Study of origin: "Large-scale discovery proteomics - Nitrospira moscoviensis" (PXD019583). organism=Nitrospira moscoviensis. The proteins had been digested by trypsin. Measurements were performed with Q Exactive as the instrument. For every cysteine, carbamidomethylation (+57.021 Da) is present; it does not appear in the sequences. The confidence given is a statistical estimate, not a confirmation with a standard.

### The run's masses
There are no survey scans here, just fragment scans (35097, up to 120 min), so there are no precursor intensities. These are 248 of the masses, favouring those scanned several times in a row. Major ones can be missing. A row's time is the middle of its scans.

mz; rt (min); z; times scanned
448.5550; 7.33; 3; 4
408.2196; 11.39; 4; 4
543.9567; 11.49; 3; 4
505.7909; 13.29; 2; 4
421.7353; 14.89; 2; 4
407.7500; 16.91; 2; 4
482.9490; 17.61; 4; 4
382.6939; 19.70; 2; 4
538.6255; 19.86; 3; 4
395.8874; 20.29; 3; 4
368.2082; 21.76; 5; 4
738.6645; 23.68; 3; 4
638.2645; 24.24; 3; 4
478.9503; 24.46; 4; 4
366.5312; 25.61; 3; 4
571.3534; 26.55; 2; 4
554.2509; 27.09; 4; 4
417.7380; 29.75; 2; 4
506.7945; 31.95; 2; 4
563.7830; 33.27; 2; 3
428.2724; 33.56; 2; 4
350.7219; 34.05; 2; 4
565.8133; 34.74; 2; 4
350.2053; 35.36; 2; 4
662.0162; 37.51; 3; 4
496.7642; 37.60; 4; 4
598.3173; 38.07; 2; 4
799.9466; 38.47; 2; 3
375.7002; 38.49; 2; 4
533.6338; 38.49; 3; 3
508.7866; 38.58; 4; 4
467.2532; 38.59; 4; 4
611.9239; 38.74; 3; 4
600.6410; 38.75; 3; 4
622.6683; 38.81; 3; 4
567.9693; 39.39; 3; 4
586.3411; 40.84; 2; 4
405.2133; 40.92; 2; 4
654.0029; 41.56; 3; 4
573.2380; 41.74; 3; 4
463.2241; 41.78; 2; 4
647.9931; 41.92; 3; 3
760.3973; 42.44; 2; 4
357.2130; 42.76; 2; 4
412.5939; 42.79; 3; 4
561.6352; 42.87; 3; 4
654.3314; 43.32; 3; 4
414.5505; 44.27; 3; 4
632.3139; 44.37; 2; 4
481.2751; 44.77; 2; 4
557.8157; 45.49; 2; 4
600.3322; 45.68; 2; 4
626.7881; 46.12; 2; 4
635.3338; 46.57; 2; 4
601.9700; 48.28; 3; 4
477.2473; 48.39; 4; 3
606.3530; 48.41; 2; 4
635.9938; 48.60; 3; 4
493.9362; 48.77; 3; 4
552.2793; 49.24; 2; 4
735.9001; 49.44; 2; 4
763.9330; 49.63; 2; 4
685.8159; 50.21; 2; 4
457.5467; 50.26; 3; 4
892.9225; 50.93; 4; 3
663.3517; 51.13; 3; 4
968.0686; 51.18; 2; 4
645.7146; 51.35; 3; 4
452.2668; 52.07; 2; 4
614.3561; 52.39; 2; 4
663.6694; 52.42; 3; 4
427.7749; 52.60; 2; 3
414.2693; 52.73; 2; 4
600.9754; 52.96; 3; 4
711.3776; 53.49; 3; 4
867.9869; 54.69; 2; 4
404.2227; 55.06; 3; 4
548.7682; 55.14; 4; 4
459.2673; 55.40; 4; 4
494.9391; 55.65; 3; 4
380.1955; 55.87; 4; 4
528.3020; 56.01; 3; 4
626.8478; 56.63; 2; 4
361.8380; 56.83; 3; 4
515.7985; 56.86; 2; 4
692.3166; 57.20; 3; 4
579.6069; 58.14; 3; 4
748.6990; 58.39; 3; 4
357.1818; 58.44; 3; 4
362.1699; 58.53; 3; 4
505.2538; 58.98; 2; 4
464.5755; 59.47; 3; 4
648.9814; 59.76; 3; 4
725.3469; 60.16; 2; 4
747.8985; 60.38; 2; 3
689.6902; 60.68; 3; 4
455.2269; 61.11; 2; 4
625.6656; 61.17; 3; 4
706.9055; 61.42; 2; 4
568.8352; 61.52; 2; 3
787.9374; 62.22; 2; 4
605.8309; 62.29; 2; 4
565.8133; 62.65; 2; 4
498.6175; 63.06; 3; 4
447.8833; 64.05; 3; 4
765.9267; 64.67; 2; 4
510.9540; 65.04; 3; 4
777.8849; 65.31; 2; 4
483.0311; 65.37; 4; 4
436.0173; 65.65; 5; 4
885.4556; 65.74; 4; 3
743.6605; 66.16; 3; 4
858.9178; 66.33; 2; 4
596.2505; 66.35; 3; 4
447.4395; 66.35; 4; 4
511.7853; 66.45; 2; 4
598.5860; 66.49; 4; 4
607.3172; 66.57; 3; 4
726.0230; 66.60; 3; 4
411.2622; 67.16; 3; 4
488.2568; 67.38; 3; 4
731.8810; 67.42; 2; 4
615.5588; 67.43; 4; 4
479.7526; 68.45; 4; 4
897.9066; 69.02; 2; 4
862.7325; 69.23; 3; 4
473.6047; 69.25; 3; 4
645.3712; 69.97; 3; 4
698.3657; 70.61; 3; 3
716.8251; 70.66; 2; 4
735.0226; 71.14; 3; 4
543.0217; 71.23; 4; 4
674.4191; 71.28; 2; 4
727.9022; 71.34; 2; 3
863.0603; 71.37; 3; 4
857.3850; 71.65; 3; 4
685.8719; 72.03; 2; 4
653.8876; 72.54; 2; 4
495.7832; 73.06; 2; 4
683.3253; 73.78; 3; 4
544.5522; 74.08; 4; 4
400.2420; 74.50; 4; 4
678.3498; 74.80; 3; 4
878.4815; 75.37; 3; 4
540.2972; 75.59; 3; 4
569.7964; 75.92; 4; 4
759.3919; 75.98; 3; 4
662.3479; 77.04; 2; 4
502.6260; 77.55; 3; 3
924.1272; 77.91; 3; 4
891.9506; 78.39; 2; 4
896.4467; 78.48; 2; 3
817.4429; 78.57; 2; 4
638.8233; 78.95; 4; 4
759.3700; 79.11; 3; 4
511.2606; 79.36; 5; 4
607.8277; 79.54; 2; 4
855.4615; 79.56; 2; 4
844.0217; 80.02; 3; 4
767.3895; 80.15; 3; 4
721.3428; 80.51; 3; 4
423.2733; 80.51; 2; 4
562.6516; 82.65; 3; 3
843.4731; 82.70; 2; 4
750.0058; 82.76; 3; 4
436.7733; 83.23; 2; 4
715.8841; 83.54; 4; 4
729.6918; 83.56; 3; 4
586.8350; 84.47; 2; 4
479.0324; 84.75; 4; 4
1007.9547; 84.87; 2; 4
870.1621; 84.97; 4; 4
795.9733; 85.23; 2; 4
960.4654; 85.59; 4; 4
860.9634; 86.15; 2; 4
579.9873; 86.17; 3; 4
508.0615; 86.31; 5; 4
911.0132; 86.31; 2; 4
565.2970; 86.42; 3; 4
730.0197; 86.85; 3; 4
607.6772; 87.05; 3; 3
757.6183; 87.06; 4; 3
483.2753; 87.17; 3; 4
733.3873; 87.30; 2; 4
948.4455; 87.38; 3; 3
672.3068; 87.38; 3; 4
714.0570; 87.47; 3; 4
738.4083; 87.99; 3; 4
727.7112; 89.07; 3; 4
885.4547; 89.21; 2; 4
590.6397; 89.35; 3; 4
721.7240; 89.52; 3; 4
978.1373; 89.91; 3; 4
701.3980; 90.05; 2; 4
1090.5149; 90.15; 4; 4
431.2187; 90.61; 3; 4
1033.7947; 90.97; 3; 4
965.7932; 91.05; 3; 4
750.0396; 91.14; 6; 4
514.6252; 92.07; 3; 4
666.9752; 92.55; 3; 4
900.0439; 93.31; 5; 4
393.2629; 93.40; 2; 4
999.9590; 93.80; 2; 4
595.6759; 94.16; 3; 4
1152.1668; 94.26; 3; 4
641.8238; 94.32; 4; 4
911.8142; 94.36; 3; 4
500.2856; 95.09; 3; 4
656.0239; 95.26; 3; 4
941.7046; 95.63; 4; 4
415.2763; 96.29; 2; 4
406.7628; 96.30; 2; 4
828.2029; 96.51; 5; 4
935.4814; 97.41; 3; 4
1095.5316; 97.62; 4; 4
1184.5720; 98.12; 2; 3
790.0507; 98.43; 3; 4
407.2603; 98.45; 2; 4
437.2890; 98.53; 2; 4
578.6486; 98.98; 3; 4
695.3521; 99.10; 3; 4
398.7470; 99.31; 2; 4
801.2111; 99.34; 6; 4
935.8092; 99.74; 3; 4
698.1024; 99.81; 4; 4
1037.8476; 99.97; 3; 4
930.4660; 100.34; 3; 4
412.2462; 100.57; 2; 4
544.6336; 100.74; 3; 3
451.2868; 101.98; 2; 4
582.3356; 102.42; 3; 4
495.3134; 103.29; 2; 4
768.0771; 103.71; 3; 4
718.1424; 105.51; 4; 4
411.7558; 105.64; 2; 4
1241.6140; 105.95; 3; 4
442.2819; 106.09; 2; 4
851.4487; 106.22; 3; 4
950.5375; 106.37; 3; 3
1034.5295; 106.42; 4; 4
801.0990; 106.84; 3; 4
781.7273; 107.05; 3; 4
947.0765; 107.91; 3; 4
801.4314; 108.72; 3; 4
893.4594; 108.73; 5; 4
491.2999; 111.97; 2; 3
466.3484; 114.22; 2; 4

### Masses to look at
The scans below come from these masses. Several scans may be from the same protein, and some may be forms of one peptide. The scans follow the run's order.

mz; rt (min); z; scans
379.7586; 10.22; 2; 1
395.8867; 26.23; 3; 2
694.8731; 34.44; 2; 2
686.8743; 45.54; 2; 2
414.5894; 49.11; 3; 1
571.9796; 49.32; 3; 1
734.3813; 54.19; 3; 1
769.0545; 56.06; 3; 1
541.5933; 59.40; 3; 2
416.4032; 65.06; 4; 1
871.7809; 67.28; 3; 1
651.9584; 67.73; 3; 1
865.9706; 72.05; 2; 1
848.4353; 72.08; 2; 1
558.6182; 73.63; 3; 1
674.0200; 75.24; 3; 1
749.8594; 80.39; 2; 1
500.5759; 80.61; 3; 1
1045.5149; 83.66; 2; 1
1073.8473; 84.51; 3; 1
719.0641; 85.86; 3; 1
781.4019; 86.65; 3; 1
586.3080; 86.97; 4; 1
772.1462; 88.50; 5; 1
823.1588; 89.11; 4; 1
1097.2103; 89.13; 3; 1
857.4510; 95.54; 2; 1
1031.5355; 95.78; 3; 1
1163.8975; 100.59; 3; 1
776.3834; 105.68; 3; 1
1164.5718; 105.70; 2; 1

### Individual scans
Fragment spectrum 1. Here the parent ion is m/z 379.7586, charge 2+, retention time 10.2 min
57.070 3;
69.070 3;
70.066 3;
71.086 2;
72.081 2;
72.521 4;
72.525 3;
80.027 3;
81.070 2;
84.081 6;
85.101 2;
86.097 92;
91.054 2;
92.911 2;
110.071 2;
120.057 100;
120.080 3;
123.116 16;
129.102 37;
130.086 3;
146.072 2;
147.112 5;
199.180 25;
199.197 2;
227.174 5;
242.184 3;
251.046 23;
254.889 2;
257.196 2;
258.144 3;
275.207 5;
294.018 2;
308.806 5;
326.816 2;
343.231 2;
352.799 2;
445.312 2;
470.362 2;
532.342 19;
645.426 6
Putative peptide: ILSGLKK
Estimated probability: 0.99
Also possible: none
Protein: Transcriptional repressor NrdR (nrdR, A0A0K2G6T1)
Peak assignments:
m/z 84.081: imm(K-NH3)
m/z 86.097: imm(L/I)
m/z 129.102: y1-H2O
m/z 130.086: y1-NH3
m/z 147.112: y1
m/z 199.180: a2
m/z 227.174: b2
m/z 257.196: y2-H2O
m/z 258.144: int LSG
m/z 275.207: y2
m/z 445.312: y4
m/z 532.342: y5
m/z 645.426: y6

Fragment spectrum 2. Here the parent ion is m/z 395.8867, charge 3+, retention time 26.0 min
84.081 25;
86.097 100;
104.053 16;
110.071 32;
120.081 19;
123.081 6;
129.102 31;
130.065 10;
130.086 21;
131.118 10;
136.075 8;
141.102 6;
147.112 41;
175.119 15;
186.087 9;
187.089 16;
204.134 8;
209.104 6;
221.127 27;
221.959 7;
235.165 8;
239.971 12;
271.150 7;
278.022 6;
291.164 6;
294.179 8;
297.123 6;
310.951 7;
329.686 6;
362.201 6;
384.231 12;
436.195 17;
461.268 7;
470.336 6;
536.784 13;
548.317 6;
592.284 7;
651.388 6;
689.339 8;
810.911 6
Putative peptide: LNRIPGVTCR
Estimated probability: 0.99
Also possible: none
Protein: Aminotransferase (aspC, A0A0K2GBZ8)
Peak assignments:
m/z 86.097: imm(L/I)
m/z 175.119: y1
m/z 384.231: b3
m/z 436.195: y3
m/z 536.784: y9^2
m/z 592.284: y5
m/z 651.388: b6
m/z 689.339: y6

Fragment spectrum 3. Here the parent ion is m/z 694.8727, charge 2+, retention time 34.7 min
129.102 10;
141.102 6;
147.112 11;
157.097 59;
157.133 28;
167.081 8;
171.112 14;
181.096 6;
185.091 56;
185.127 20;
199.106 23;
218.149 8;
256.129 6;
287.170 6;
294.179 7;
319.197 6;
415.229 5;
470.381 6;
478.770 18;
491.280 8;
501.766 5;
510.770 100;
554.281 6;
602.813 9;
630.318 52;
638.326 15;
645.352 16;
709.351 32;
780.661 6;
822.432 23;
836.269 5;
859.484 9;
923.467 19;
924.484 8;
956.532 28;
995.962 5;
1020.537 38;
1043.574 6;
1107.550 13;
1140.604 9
Putative peptide: IAPSPTLAM[Oxidation]TATAK
Estimated probability: 0.99
Also possible: none
Protein: Aminotransferase (aspC, A0A0K2GBZ8)
Peak assignments:
m/z 129.102: y1-H2O
m/z 147.112: y1
m/z 157.097: int PS-CO
m/z 157.133: a2
m/z 167.081: int PS-H2O
m/z 171.112: int PT-CO
m/z 181.096: int PT-H2O
m/z 185.091: int PS
m/z 185.127: b2
m/z 199.106: int PT
m/z 218.149: y2
m/z 256.129: int APS
m/z 319.197: y3
m/z 478.770: y10-CH4SO^2
m/z 491.280: y5
m/z 501.766: y10-H2O^2
m/z 510.770: y10^2
m/z 554.281: y11^2
m/z 602.813: y12^2
m/z 645.352: y7-CH4SO
m/z 709.351: y7
m/z 822.432: y8
m/z 859.484: y9-CH4SO
m/z 956.532: y10-CH4SO
m/z 1020.537: y10
m/z 1043.574: y11-CH4SO

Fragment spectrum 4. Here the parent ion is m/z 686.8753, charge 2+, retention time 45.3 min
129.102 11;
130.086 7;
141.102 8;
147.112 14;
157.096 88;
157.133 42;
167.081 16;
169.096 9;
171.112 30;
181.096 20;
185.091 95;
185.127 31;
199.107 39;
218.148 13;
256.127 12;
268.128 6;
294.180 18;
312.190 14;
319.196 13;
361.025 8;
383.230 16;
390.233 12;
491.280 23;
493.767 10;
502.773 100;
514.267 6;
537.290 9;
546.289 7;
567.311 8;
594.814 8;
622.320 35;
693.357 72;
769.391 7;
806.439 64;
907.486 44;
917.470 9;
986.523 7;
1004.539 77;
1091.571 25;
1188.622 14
Compared with scan 3, this peptide measures about 15.99 Da lighter. Shared peaks include that scan's b2, y1, y2, y3 and y5. Shifted by that mass, divided by the ion's charge: that scan's y7 to 693.357, y8 to 806.439, y10 to 1004.539, y10^2 to 502.773, y11^2 to 546.289.
Putative peptide: IAPSPTLAMTATAK
Estimated probability: 0.99
Also possible: none
Protein: Aminotransferase (aspC, A0A0K2GBZ8)
Peak assignments:
m/z 129.102: y1-H2O
m/z 130.086: y1-NH3
m/z 141.102: int AP-CO
m/z 147.112: y1
m/z 157.096: int PS-CO
m/z 157.133: a2
m/z 167.081: int PS-H2O
m/z 169.096: int AP
m/z 171.112: int PT-CO
m/z 181.096: int PT-H2O
m/z 185.091: int PS
m/z 185.127: b2
m/z 199.107: int PT
m/z 218.148: y2
m/z 256.127: int APS
m/z 294.180: int PTL-H2O
m/z 312.190: int PTL
m/z 319.196: y3
m/z 390.233: y4
m/z 491.280: y5
m/z 493.767: y10-H2O^2
m/z 502.773: y10^2
m/z 514.267: int PTLAM
m/z 546.289: y11^2
m/z 567.311: b6
m/z 594.814: y12^2
m/z 622.320: y6
m/z 693.357: y7
m/z 806.439: y8
m/z 907.486: y9
m/z 986.523: y10-H2O
m/z 1004.539: y10
m/z 1091.571: y11
m/z 1188.622: y12

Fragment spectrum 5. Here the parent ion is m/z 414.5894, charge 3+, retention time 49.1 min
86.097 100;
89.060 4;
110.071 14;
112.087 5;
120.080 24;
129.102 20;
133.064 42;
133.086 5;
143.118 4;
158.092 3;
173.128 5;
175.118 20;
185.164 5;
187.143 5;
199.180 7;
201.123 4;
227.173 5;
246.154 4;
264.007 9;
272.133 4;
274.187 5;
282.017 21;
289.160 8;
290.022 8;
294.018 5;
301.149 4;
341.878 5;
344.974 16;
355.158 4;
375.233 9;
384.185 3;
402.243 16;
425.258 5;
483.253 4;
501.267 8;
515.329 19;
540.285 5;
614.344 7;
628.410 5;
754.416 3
Putative peptide: KGDTVLILINR
Estimated probability: 0.99
Also possible: none
Protein: Putative periplasmic serine endoprotease DegP-like (NITMOv2_0222, A0A0K2G6R1)
Peak assignments:
m/z 86.097: imm(L/I)
m/z 112.087: imm(R-NH3)
m/z 158.092: y1-NH3
m/z 173.128: int TV-CO
m/z 175.118: y1
m/z 199.180: int LI-CO
m/z 201.123: int TV
m/z 227.173: int LI
m/z 272.133: y2-NH3
m/z 289.160: y2
m/z 301.149: b3
m/z 384.185: b4-H2O
m/z 402.243: y3
m/z 483.253: b5-H2O
m/z 501.267: b5
m/z 515.329: y4
m/z 614.344: b6
m/z 628.410: y5

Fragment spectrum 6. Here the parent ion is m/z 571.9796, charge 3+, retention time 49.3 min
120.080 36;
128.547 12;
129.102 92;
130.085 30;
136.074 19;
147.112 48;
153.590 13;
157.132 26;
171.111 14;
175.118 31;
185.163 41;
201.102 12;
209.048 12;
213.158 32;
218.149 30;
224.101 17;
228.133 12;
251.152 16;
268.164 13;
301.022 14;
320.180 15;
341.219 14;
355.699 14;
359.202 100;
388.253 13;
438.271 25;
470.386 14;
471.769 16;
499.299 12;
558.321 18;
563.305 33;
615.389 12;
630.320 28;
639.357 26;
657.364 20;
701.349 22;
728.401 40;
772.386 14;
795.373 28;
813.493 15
Putative peptide: RATAVASALTAAGVDPSR
Estimated probability: 0.90
Also possible: none
Protein: Inner membrane lipoprotein YiaD (yiaD, A0A0K2GAD1)
Peak assignments:
m/z 175.118: y1
m/z 228.133: int AGV
m/z 320.180: b7-H2O^2
m/z 355.699: b8-H2O^2
m/z 359.202: y3
m/z 471.769: b10^2
m/z 499.299: b5
m/z 630.320: y6
m/z 639.357: b7-H2O
m/z 657.364: b7
m/z 701.349: y7
m/z 728.401: b8
m/z 772.386: y8

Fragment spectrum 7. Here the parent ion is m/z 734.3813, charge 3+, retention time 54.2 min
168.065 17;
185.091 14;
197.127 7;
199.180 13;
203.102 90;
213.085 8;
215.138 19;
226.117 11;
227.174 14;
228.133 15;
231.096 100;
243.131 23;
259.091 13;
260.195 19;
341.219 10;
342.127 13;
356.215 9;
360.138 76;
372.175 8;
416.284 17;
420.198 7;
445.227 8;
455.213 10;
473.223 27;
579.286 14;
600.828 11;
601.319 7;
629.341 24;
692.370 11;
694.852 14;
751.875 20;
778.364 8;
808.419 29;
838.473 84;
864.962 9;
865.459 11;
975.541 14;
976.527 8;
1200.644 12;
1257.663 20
Putative peptide: TEELLLNMGPQHPSTHGVLK
Estimated probability: 0.99
Also possible: none
Protein: NADH-quinone oxidoreductase subunit D (nuoD, A0A0K2G6W7)
Peak assignments:
m/z 185.091: int PS
m/z 199.180: int LL-CO
m/z 203.102: a2
m/z 213.085: b2-H2O
m/z 215.138: int EL-CO
m/z 226.117: int PQ
m/z 227.174: int LL
m/z 228.133: int LN
m/z 231.096: b2
m/z 243.131: int EL
m/z 259.091: int EE
m/z 260.195: y2
m/z 341.219: int LLN
m/z 342.127: b3-H2O
m/z 356.215: int ELL
m/z 360.138: b3
m/z 372.175: int EEL
m/z 416.284: y4
m/z 420.198: int GPQH
m/z 445.227: a4
m/z 455.213: b4-H2O
m/z 473.223: b4
m/z 579.286: int PSTHGV
m/z 600.828: y11^2
m/z 629.341: y12^2
m/z 694.852: y13^2
m/z 751.875: y14^2
m/z 808.419: y15^2
m/z 838.473: y8
m/z 864.962: y16^2
m/z 865.459: y16^2 isotope
m/z 975.541: y9
m/z 1200.644: y11
m/z 1257.663: y12

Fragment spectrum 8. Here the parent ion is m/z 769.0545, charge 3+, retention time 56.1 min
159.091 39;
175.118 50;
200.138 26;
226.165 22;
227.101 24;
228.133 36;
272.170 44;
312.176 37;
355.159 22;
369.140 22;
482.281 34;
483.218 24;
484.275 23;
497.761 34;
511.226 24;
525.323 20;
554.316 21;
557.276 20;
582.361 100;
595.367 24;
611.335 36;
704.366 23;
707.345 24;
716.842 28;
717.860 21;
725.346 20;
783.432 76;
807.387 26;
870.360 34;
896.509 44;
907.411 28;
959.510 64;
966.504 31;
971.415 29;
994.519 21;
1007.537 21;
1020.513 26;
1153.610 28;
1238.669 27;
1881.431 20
Putative peptide: AKGASHVETLINLTSMM[Oxidation]EASAK
Estimated probability: 0.55
Also possible: AKGASHVETLINLTSM[Oxidation]MEASAK, 0.35
Protein: Lipoprotein (NITMOv2_4118, A0A0K2GHS3)
Peak assignments (best match):
m/z 200.138: b2
m/z 497.761: b10^2
m/z 554.316: b11^2
m/z 611.335: b12^2
m/z 870.360: y8
m/z 907.411: y9-CH4SO
m/z 971.415: y9
m/z 994.519: b10
Probably mixed in: WAQEQLGMIAVHR/2 at m/z 769.89, with y1 175.118, y2 312.176, y4 482.281, y5 595.367, y8 896.509, y10 1153.610

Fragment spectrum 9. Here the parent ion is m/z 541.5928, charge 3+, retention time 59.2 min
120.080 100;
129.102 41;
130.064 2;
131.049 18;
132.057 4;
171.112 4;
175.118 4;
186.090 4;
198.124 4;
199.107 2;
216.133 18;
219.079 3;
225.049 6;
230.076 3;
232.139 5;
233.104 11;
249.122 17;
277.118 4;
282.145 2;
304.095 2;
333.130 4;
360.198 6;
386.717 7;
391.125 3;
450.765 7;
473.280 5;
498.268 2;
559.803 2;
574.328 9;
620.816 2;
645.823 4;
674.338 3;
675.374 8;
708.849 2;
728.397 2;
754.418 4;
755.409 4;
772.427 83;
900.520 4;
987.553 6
Putative peptide: not identified

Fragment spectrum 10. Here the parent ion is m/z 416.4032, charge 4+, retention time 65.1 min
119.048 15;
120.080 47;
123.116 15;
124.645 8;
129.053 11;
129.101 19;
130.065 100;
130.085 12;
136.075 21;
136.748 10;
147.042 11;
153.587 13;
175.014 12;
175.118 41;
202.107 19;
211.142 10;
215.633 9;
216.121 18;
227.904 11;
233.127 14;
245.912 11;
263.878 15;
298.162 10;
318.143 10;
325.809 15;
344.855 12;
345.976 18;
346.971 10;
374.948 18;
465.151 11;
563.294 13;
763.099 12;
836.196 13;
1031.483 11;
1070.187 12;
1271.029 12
Putative peptide: no confident match

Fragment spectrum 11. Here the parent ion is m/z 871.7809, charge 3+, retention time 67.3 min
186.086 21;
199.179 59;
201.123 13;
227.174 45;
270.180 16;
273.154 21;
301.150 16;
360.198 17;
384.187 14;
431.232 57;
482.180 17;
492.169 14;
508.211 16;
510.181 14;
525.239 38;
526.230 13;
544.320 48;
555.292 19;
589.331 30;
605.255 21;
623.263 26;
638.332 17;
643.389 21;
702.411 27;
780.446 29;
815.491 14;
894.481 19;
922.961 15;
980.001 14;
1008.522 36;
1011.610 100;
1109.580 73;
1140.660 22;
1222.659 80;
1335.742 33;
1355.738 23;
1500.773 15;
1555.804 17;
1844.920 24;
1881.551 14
Putative peptide: GGQGSGVIISSDGYILTNNHVIANAR
Estimated probability: 0.90
Also possible: none
Protein: Putative periplasmic serine endoprotease DegP-like (NITMOv2_0222, A0A0K2G6R1)
Peak assignments:
m/z 186.086: int GQ
m/z 199.179: int II-CO
m/z 201.123: int IS
m/z 227.174: int II
m/z 270.180: int GVI
m/z 301.150: int GSGV
m/z 360.198: y3
m/z 431.232: y4
m/z 525.239: b7-H2O
m/z 526.230: b7-NH3
m/z 544.320: y5
m/z 555.292: y10^2
m/z 638.332: b8-H2O
m/z 643.389: y6
m/z 780.446: y7
m/z 894.481: y8
m/z 922.961: y17^2
m/z 1008.522: y9
m/z 1109.580: y10
m/z 1222.659: y11
m/z 1335.742: y12
m/z 1555.804: y14
m/z 1844.920: y17

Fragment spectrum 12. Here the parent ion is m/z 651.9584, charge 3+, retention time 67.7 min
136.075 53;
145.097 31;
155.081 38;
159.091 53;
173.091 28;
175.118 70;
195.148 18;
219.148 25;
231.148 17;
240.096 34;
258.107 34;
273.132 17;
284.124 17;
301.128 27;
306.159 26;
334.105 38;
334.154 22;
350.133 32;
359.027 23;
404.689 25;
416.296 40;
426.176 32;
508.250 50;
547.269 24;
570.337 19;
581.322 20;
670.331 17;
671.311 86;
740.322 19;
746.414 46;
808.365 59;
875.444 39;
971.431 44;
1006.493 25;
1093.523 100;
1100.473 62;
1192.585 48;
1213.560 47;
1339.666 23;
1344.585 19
Putative peptide: none found

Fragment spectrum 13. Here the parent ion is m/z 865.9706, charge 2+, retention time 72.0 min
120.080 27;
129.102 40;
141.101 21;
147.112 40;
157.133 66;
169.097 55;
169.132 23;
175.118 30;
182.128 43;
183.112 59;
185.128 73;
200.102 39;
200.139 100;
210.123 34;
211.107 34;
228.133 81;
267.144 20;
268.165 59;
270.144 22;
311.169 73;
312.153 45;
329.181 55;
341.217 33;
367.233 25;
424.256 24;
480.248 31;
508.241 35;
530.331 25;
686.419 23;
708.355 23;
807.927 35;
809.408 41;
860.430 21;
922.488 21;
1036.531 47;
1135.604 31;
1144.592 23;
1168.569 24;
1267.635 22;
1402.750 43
Putative peptide: QVTPAVVNITTVMTEK
Estimated probability: 0.99
Also possible: none
Protein: Putative periplasmic serine endoprotease DegP-like (NITMOv2_0222, A0A0K2G6R1)
Peak assignments:
m/z 129.102: y1-H2O
m/z 141.101: int PA-CO
m/z 147.112: y1
m/z 169.097: int PA
m/z 200.139: a2
m/z 210.123: b2-H2O
m/z 211.107: b2-NH3
m/z 228.133: b2
m/z 268.165: int PAV
m/z 270.144: int TPA
m/z 311.169: b3-H2O
m/z 312.153: b3-NH3
m/z 329.181: b3
m/z 367.233: int PAVV
m/z 480.248: b5-NH3
m/z 508.241: y4
m/z 708.355: y6
m/z 809.408: y7
m/z 922.488: y8
m/z 1036.531: y9
m/z 1135.604: y10
m/z 1402.750: y13

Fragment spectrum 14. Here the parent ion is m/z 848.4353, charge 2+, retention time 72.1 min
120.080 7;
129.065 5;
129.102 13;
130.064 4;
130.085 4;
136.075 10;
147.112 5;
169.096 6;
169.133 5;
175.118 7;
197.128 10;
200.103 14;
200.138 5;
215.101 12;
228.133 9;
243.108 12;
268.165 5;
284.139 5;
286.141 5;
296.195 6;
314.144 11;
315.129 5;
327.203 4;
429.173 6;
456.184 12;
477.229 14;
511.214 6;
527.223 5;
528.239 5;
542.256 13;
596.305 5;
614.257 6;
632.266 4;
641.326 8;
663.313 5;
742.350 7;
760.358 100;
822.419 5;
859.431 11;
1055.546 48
Putative peptide: VDAQNLPVVPWGDASK
Estimated probability: 0.99
Also possible: none
Protein: Putative periplasmic serine endoprotease DegP-like (NITMOv2_0222, A0A0K2G6R1)
Peak assignments:
m/z 129.102: y1-H2O
m/z 130.085: y1-NH3
m/z 147.112: y1
m/z 169.133: int PV-CO
m/z 197.128: int PV
m/z 200.103: int AQ
m/z 200.138: int NL-CO
m/z 215.101: b2
m/z 228.133: int NL
m/z 243.108: int QN
m/z 284.139: int PW
m/z 286.141: b3
m/z 296.195: int PVV
m/z 314.144: int AQN
m/z 315.129: int DAQ
m/z 429.173: int DAQN
m/z 456.184: int PWGD
m/z 477.229: y5
m/z 511.214: b5-NH3
m/z 527.223: int PWGDA
m/z 528.239: b5
m/z 614.257: int PWGDAS
m/z 641.326: b6
m/z 663.313: y6
m/z 742.350: y7-H2O
m/z 760.358: y7
m/z 859.431: y8
m/z 1055.546: y10

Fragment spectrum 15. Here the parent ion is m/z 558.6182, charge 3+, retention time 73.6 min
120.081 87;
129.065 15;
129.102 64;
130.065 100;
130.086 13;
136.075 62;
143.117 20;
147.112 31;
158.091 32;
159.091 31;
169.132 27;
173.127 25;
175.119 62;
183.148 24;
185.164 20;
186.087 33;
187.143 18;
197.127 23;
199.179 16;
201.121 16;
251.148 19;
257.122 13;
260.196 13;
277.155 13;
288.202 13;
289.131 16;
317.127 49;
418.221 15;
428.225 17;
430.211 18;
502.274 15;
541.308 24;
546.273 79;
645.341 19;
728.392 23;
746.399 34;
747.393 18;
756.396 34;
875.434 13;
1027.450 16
Putative peptide: NAMLLGQAETVGAGWR
Estimated probability: 0.99
Also possible: none
Protein: Putative Zn-dependent peptidase, M16 family (NITMOv2_4176, A0A0K2GHZ8)
Peak assignments:
m/z 158.091: a2
m/z 159.091: imm(W)
m/z 175.119: y1
m/z 186.087: b2
m/z 257.122: int GQA
m/z 289.131: a3
m/z 317.127: b3
m/z 418.221: y3
m/z 430.211: b4
m/z 546.273: y5
m/z 645.341: y6
m/z 746.399: y7
m/z 875.434: y8

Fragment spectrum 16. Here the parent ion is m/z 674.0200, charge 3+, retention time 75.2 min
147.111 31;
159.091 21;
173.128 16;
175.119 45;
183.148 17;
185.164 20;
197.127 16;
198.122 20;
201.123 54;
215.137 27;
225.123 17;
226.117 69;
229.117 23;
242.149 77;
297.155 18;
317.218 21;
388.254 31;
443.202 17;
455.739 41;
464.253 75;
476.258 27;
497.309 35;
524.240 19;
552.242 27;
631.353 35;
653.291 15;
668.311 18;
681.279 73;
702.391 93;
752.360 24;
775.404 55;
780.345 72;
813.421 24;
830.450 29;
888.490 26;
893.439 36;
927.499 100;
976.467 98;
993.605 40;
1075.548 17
Putative peptide: DIEGHEVLTVPQAGWAGIK
Estimated probability: 0.99
Also possible: none
Protein: DUF5615 domain-containing protein (NITMOv2_1416, A0A0K2GA65)
Peak assignments:
m/z 147.111: y1
m/z 159.091: imm(W)
m/z 197.127: int VP
m/z 198.122: int PQ-CO
m/z 201.123: a2
m/z 215.137: int LT
m/z 226.117: int PQ
m/z 229.117: b2
m/z 242.149: int AGI
m/z 297.155: int PQA
m/z 317.218: y3
m/z 388.254: y4
m/z 443.202: int QAGW
m/z 455.739: y9-NH3^2
m/z 464.253: y9^2
m/z 524.240: a5
m/z 552.242: b5
m/z 631.353: y6
m/z 681.279: b6
m/z 702.391: y7
m/z 780.345: b7
m/z 813.421: y8-NH3
m/z 830.450: y8
m/z 893.439: b8
m/z 927.499: y9
m/z 976.467: b9-H2O
m/z 1075.548: b10-H2O

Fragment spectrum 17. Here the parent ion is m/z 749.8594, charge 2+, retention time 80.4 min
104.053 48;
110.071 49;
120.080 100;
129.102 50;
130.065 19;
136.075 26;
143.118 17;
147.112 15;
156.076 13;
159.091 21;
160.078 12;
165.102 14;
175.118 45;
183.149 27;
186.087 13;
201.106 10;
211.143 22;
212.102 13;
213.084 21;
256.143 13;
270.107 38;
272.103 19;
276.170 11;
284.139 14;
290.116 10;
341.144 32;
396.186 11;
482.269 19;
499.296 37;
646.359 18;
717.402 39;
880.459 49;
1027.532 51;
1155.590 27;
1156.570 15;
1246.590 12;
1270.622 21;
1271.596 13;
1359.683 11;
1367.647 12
Putative peptide: MPDGAFYAFPNIR
Estimated probability: 0.99
Also possible: none
Protein: Aminotransferase (aspC, A0A0K2GBZ8)
Peak assignments:
m/z 104.053: imm(M)
m/z 120.080: imm(F)
m/z 136.075: imm(Y)
m/z 175.118: y1
m/z 201.106: a2
m/z 212.102: int PN
m/z 213.084: int PD
m/z 270.107: int PDG
m/z 341.144: int PDGA
m/z 482.269: y4-NH3
m/z 499.296: y4
m/z 646.359: y5
m/z 717.402: y6
m/z 880.459: y7
m/z 1027.532: y8
m/z 1155.590: y10
m/z 1270.622: y11

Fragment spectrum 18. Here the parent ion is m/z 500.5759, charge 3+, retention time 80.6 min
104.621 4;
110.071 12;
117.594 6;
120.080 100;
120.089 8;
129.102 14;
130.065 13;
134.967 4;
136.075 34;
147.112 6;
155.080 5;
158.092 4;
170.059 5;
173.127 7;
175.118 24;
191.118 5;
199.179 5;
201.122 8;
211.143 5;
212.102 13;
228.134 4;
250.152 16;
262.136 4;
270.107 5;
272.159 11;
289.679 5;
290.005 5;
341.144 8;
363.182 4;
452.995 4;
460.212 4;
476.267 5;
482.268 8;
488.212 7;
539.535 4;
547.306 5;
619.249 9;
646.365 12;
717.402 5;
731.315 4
Putative peptide: MPDGAFYAFPNIR with an M+1 precursor
Estimated probability: 0.90
Also possible: none
Protein: Aminotransferase (aspC, A0A0K2GBZ8)
Peak assignments:
m/z 120.080: imm(F)
m/z 136.075: imm(Y)
m/z 158.092: y1-NH3
m/z 175.118: y1
m/z 212.102: int PN
m/z 228.134: int NI
m/z 250.152: y4^2
m/z 270.107: int PDG
m/z 341.144: int PDGA
m/z 482.268: y4-NH3
m/z 488.212: int PDGAF
m/z 619.249: b6
m/z 646.365: y5
m/z 717.402: y6

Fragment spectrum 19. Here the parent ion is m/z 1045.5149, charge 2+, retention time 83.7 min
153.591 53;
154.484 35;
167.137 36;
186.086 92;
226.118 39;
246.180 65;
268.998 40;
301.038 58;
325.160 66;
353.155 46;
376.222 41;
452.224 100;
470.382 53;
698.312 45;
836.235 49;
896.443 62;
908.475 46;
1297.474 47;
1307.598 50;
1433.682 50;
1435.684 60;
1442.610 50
Putative peptide: GASHVETLINLTSMMEASAK
Estimated probability: 0.60
Also possible: something else, 0.40
Protein: Lipoprotein (NITMOv2_4118, A0A0K2GHS3), if the peptide is right
Peak assignments:
m/z 325.160: a4
m/z 353.155: b4
m/z 376.222: y4
m/z 452.224: b5
m/z 908.475: b9

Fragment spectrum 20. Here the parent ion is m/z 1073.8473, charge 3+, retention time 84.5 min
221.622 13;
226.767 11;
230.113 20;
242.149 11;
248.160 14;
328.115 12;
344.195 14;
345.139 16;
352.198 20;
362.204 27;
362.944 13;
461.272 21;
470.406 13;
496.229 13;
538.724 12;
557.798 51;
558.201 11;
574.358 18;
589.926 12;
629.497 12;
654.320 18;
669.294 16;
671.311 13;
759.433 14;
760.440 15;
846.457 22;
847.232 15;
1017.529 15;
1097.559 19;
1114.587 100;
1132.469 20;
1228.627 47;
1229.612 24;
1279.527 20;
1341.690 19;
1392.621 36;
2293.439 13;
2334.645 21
Putative peptide: GHMGITQYEDFIQTDAAINPGNSGGALVNTK
Estimated probability: 0.90
Also possible: none
Protein: Putative periplasmic serine endoprotease DegP-like (NITMOv2_0222, A0A0K2G6R1)
Peak assignments:
m/z 230.113: int TQ
m/z 242.149: int IQ
m/z 248.160: y2
m/z 344.195: y3-H2O
m/z 345.139: int QTD
m/z 362.204: y3
m/z 461.272: y4
m/z 496.229: b5
m/z 557.798: y12^2
m/z 574.358: y5
m/z 759.433: y8
m/z 846.457: y9
m/z 1017.529: y11
m/z 1097.559: y12-NH3
m/z 1114.587: y12
m/z 1132.469: b10
m/z 1228.627: y13
m/z 1279.527: b11
m/z 1341.690: y14
m/z 1392.621: b12

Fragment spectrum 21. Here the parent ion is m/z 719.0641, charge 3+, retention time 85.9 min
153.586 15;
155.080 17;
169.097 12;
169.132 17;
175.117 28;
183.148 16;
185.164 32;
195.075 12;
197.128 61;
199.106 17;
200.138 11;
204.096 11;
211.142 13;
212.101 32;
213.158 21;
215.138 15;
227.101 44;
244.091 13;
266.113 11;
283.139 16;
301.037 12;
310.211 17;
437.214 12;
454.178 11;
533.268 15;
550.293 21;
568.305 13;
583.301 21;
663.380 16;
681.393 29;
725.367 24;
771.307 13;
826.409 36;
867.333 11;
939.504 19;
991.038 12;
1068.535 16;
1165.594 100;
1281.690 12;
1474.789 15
Putative peptide: NPAATLIPVIPEITGNIEHR
Estimated probability: 0.99
Also possible: none
Protein: Glutamate 5-kinase (proB, A0A0K2G8X7)
Peak assignments:
m/z 169.097: int PA
m/z 169.132: int PV-CO
m/z 175.117: y1
m/z 183.148: int IP-CO
m/z 185.164: int VI-CO
m/z 195.075: b2-NH3
m/z 197.128: int PV
m/z 199.106: int PE-CO
m/z 211.142: int IP
m/z 212.101: b2
m/z 213.158: int VI
m/z 215.138: int TL
m/z 227.101: int PE
m/z 266.113: b3-NH3
m/z 283.139: b3
m/z 310.211: int IPV
m/z 437.214: b5-H2O
m/z 550.293: b6-H2O
m/z 568.305: b6
m/z 583.301: y10^2
m/z 663.380: b7-H2O
m/z 681.393: b7
m/z 725.367: y6
m/z 826.409: y7
m/z 939.504: y8
m/z 991.038: b19^2
m/z 1068.535: y9
m/z 1165.594: y10
m/z 1474.789: y13

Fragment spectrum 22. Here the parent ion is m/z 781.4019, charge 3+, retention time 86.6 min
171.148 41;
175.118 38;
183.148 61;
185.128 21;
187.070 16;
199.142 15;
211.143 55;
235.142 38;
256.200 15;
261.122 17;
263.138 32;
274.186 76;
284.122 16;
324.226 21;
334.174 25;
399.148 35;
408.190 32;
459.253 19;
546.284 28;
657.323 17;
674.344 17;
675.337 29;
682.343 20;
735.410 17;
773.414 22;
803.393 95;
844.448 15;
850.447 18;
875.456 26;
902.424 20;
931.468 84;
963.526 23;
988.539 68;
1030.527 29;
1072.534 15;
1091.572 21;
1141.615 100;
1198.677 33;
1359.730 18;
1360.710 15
Putative peptide: VVGEEVMKELHQLDQVAYVR
Estimated probability: 0.90
Also possible: none
Protein: Transcriptional repressor NrdR (nrdR, A0A0K2G6T1)
Peak assignments:
m/z 171.148: a2
m/z 175.118: y1
m/z 199.142: b2
m/z 274.186: y2
m/z 334.174: int VAY
m/z 546.284: y9^2
m/z 735.410: y6
m/z 850.447: y7
m/z 963.526: y8
m/z 1072.534: y18^2
m/z 1091.572: y9

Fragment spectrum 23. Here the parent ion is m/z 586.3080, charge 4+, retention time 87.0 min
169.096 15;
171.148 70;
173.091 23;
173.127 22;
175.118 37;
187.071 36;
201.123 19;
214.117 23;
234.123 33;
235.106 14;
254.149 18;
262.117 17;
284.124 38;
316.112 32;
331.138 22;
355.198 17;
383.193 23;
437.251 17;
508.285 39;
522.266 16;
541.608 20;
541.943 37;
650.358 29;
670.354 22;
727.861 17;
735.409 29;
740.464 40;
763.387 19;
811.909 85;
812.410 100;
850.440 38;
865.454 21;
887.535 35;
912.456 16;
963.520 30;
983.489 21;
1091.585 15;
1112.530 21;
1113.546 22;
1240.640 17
The same neutral mass as scan 22, in a different charge state and at about the same time. Recurring here: that scan's y1, y6, y7, y8 and y9.
Putative peptide: VVGEEVMKELHQLDQVAYVR
Estimated probability: 0.90
Also possible: none
Protein: Transcriptional repressor NrdR (nrdR, A0A0K2G6T1)
Peak assignments:
m/z 171.148: a2
m/z 175.118: y1
m/z 316.112: int GEE
m/z 437.251: y3
m/z 508.285: y4
m/z 735.409: y6
m/z 850.440: y7
m/z 865.454: y14^2
m/z 963.520: y8
m/z 983.489: b9-H2O
m/z 1091.585: y9
m/z 1113.546: y19-NH3^2

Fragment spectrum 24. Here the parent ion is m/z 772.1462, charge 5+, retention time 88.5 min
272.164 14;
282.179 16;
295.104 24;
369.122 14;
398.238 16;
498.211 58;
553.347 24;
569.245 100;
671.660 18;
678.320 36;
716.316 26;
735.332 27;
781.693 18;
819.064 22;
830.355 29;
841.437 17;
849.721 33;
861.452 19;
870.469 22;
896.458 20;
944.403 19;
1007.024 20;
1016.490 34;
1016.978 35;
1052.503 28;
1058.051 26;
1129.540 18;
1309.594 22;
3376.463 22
Putative peptide: LAEEGTYHQFIPHTDRLDYVCAMYNNFAYCR with an M+2 precursor
Estimated probability: 0.50
Also possible: LAEEGTYHQ[Deamidated]FIPHTDRLDYVCAMYNNFAYCR with an M+1 precursor, 0.05; something else, 0.45
Protein: NADH-quinone oxidoreductase subunit D (nuoD, A0A0K2G6W7), if the peptide is right
Peak assignments (best match):
m/z 498.211: y3
m/z 569.245: y4
m/z 716.316: y5
m/z 830.355: y6
m/z 944.403: y7

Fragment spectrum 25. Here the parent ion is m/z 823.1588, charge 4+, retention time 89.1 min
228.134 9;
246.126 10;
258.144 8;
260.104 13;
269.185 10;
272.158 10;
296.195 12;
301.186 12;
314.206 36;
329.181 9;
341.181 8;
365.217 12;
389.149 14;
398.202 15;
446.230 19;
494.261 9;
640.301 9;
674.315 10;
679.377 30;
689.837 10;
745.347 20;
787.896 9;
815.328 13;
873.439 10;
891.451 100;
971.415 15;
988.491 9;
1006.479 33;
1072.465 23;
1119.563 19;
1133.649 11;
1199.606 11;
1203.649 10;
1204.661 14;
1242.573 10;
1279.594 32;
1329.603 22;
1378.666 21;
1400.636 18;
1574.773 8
Putative peptide: SLLASGITGVTGHFEAGDPVVCLDPDGKEFAK with an M+2 precursor
Estimated probability: 0.90
Also possible: none
Protein: Glutamate 5-kinase (proB, A0A0K2G8X7)
Peak assignments:
m/z 258.144: int KE
m/z 260.104: int VC
m/z 272.158: int LAS
m/z 296.195: b3-H2O
m/z 314.206: b3
m/z 329.181: int LASG
m/z 365.217: y3
m/z 389.149: int CLD
m/z 398.202: int PDGK
m/z 446.230: y8^2
m/z 494.261: y4
m/z 640.301: y11^2
m/z 674.315: int PDGKEF
m/z 679.377: y6
m/z 689.837: y12^2
m/z 787.896: y14^2
m/z 873.439: y8-H2O
m/z 891.451: y8
m/z 1006.479: y9
m/z 1119.563: y10
m/z 1279.594: y11
m/z 1378.666: y12
m/z 1574.773: y14

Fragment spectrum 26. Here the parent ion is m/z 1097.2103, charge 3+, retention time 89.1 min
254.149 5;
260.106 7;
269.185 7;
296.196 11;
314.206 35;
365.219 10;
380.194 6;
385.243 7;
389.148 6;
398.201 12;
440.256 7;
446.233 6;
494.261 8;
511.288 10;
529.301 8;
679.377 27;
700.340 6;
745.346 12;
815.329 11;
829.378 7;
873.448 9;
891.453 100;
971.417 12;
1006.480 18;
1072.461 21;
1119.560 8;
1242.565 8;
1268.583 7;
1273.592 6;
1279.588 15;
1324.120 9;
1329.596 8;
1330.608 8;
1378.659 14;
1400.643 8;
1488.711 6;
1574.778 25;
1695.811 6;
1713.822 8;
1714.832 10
Putative peptide: SLLASGITGVTGHFEAGDPVVCLDPDGKEFAK with an M+2 precursor
Estimated probability: 0.90
Also possible: none
Protein: Glutamate 5-kinase (proB, A0A0K2G8X7)
Peak assignments:
m/z 260.106: int VC
m/z 296.196: b3-H2O
m/z 314.206: b3
m/z 365.219: y3
m/z 385.243: b4
m/z 389.148: int CLD
m/z 398.201: int PDGK
m/z 446.233: y8^2
m/z 494.261: y4
m/z 511.288: b6-H2O
m/z 529.301: b6
m/z 679.377: y6
m/z 873.448: y8-H2O
m/z 891.453: y8
m/z 1006.480: y9
m/z 1119.560: y10
m/z 1279.588: y11
m/z 1378.659: y12
m/z 1574.778: y14
m/z 1695.811: b18-H2O
m/z 1713.822: b18
m/z 1714.832: b18 isotope

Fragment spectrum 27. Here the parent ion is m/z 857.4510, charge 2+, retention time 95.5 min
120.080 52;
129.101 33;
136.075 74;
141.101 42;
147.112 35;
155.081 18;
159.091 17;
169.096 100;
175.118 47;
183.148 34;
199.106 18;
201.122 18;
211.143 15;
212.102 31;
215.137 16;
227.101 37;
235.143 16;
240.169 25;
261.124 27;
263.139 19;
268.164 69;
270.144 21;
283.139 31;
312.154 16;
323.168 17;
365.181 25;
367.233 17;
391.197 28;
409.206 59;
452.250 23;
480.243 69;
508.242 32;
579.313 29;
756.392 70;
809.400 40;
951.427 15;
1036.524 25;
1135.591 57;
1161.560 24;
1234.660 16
Compared with scan 13, this peptide measures about 17.04 Da lighter. Recurring here: that scan's y1, y4, y7, y9 and y10.
Putative peptide: [Gln->pyro-Glu]-QVTPAVVNITTVMTEK
Estimated probability: 0.99
Also possible: none
Protein: Putative periplasmic serine endoprotease DegP-like (NITMOv2_0222, A0A0K2G6R1)
Peak assignments:
m/z 129.101: y1-H2O
m/z 147.112: y1
m/z 268.164: int PAV
m/z 270.144: int TPA
m/z 312.154: b3
m/z 367.233: int PAVV
m/z 391.197: b4-H2O
m/z 409.206: b4
m/z 452.250: a5
m/z 480.243: b5
m/z 508.242: y4
m/z 579.313: b6
m/z 809.400: y7
m/z 1036.524: y9
m/z 1135.591: y10
m/z 1234.660: y11

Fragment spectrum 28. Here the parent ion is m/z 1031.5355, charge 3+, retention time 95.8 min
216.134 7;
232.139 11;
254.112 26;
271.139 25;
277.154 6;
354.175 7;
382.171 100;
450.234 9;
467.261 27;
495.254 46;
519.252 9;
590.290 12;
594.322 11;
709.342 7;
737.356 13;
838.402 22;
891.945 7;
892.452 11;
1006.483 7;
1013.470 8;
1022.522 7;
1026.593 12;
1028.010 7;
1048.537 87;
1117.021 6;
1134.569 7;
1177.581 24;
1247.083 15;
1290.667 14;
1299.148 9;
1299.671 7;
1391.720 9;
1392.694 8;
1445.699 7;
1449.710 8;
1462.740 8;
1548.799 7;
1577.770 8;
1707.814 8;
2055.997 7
Putative peptide: no reliable match

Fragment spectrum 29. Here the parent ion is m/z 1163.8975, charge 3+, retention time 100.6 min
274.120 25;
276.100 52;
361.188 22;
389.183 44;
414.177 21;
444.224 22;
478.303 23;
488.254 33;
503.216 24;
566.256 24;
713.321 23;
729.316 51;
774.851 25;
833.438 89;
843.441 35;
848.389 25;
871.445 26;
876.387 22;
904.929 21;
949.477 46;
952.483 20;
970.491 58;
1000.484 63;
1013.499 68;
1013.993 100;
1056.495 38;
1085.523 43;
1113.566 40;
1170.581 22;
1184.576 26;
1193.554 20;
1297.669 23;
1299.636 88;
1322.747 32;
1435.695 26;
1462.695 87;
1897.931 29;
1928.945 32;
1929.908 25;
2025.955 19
Putative peptide: AMAAQGLDVIDFSSGEPDFDTPEPVKAAAEAAIR
Estimated probability: 0.60
Also possible: something else, 0.40
Protein: Aminotransferase (aspC, A0A0K2GBZ8), if the peptide is right
Peak assignments:
m/z 274.120: b3
m/z 843.441: y16^2
m/z 949.477: y18^2
m/z 952.483: b10-H2O
m/z 970.491: b10
m/z 1013.993: y19^2
m/z 1085.523: b11
m/z 1322.747: y13
m/z 1897.931: y18

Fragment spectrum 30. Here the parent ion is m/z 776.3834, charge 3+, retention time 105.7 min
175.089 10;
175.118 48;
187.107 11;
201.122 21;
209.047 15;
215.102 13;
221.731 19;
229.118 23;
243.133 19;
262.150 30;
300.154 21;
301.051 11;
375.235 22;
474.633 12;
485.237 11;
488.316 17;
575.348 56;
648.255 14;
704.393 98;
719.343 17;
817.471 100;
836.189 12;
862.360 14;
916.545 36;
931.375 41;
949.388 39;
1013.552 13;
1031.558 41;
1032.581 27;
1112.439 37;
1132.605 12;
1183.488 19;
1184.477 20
Putative peptide: VPNYASDDSYALDVLESILSR
Estimated probability: 0.99
Also possible: none
Protein: Putative Zn-dependent peptidase, M16 family (NITMOv2_4176, A0A0K2GHZ8)
Peak assignments:
m/z 175.118: y1
m/z 187.107: int DV-CO
m/z 201.122: int SI
m/z 215.102: int DV
m/z 229.118: int LD
m/z 243.133: int LE
m/z 262.150: y2
m/z 300.154: int ALD
m/z 375.235: y3
m/z 488.316: y4
m/z 575.348: y5
m/z 704.393: y6
m/z 817.471: y7
m/z 862.360: b8
m/z 916.545: y8
m/z 931.375: b9-H2O
m/z 949.388: b9
m/z 1013.552: y9-H2O
m/z 1031.558: y9
m/z 1112.439: b10
m/z 1183.488: b11

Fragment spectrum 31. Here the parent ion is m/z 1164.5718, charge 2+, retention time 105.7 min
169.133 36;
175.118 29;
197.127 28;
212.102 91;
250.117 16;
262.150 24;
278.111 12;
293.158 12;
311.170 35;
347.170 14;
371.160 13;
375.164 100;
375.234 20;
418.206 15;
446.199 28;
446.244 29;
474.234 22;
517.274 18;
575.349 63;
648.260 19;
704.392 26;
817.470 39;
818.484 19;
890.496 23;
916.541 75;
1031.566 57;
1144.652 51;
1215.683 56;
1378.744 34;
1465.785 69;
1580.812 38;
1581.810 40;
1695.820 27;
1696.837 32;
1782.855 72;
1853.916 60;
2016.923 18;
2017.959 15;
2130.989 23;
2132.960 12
Putative peptide: VPNYASDDSYALDVLESILSR with an M+1 precursor
Estimated probability: 0.99
Also possible: none
Protein: Putative Zn-dependent peptidase, M16 family (NITMOv2_4176, A0A0K2GHZ8)
Peak assignments:
m/z 169.133: a2
m/z 175.118: y1
m/z 197.127: b2
m/z 212.102: int PN
m/z 250.117: int NY-CO
m/z 262.150: y2
m/z 278.111: int NY
m/z 293.158: b3-H2O
m/z 311.170: b3
m/z 375.164: int PNY
m/z 375.234: y3
m/z 446.199: int PNYA
m/z 474.234: b4
m/z 575.349: y5
m/z 648.260: int PNYASD
m/z 704.392: y6
m/z 817.470: y7
m/z 916.541: y8
m/z 1031.566: y9
m/z 1144.652: y10
m/z 1215.683: y11
m/z 1378.744: y12
m/z 1465.785: y13
m/z 1580.812: y14
m/z 1581.810: y14 isotope
m/z 1695.820: y15
m/z 1696.837: y15 isotope
m/z 1782.855: y16
m/z 1853.916: y17
m/z 2130.989: y19

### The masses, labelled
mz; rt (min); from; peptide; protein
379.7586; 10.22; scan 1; ILSGLKK; nrdR
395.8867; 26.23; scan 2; LNRIPGVTCR; aspC
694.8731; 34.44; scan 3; IAPSPTLAM[Oxidation]TATAK; aspC
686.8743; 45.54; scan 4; IAPSPTLAMTATAK; aspC
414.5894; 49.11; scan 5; KGDTVLILINR; Putative periplasmic serine endoprotease DegP-like (A0A0K2G6R1)
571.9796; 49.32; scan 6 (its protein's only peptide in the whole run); RATAVASALTAAGVDPSR; yiaD (rests on one peptide)
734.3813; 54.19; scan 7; TEELLLNMGPQHPSTHGVLK; nuoD
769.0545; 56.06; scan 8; AKGASHVETLINLTSMM[Oxidation]EASAK (site uncertain); Lipoprotein (A0A0K2GHS3)
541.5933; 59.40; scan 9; unknown; -
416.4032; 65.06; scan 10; unknown; -
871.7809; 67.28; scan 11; GGQGSGVIISSDGYILTNNHVIANAR; Putative periplasmic serine endoprotease DegP-like (A0A0K2G6R1)
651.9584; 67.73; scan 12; unknown; -
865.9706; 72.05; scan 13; QVTPAVVNITTVMTEK; Putative periplasmic serine endoprotease DegP-like (A0A0K2G6R1)
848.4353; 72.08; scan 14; VDAQNLPVVPWGDASK; Putative periplasmic serine endoprotease DegP-like (A0A0K2G6R1)
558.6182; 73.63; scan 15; NAMLLGQAETVGAGWR; Putative Zn-dependent peptidase, M16 family (A0A0K2GHZ8)
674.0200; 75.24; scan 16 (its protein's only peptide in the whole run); DIEGHEVLTVPQAGWAGIK; DUF5615 domain-containing protein (A0A0K2GA65) (rests on one peptide)
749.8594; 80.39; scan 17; MPDGAFYAFPNIR; aspC
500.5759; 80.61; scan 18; MPDGAFYAFPNIR with an M+1 precursor; aspC
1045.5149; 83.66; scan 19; GASHVETLINLTSMMEASAK (uncertain); Lipoprotein (A0A0K2GHS3), if the peptide is right
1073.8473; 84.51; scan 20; GHMGITQYEDFIQTDAAINPGNSGGALVNTK; Putative periplasmic serine endoprotease DegP-like (A0A0K2G6R1)
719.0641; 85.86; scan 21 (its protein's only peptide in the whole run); NPAATLIPVIPEITGNIEHR; proB (rests on one peptide)
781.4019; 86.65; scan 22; VVGEEVMKELHQLDQVAYVR; nrdR
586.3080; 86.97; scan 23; VVGEEVMKELHQLDQVAYVR; nrdR
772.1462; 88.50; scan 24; LAEEGTYHQFIPHTDRLDYVCAMYNNFAYCR with an M+2 precursor (uncertain); nuoD, if the peptide is right
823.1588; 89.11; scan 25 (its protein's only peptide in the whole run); SLLASGITGVTGHFEAGDPVVCLDPDGKEFAK with an M+2 precursor; proB (rests on one peptide)
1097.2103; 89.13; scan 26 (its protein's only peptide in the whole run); SLLASGITGVTGHFEAGDPVVCLDPDGKEFAK with an M+2 precursor; proB (rests on one peptide)
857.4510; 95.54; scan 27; [Gln->pyro-Glu]-QVTPAVVNITTVMTEK; Putative periplasmic serine endoprotease DegP-like (A0A0K2G6R1)
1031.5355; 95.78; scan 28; unknown; -
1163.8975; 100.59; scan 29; AMAAQGLDVIDFSSGEPDFDTPEPVKAAAEAAIR (uncertain); aspC, if the peptide is right
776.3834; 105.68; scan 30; VPNYASDDSYALDVLESILSR; Putative Zn-dependent peptidase, M16 family (A0A0K2GHZ8)
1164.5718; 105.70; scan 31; VPNYASDDSYALDVLESILSR with an M+1 precursor; Putative Zn-dependent peptidase, M16 family (A0A0K2GHZ8)

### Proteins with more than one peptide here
- Scans 1, 22 and 23: 2 peptides of Transcriptional repressor NrdR (nrdR, A0A0K2G6T1). These scans cover residues 66-72 and 107-126 of its 154 residues.
- Scans 2, 3, 4, 17 and 18: 3 peptides of Aminotransferase (aspC, A0A0K2GBZ8). These scans cover residues 10-23 and 307-329 of its 398 residues. Scan 29 may belong here too.
- Scans 5, 11, 13, 14, 20 and 27: 5 peptides of Putative periplasmic serine endoprotease DegP-like (NITMOv2_0222, A0A0K2G6R1). These scans cover residues 57-72, 113-138, 168-183, 214-244 and 471-481 of its 492 residues.
- Scans 15, 30 and 31: 2 peptides of Putative Zn-dependent peptidase, M16 family (NITMOv2_4176, A0A0K2GHZ8). These scans cover residues 278-298 and 389-404 of its 459 residues.
- Scans 21, 25 and 26: 2 peptides of Glutamate 5-kinase (proB, A0A0K2G8X7). These scans cover residues 187-206 and 300-331 of its 373 residues.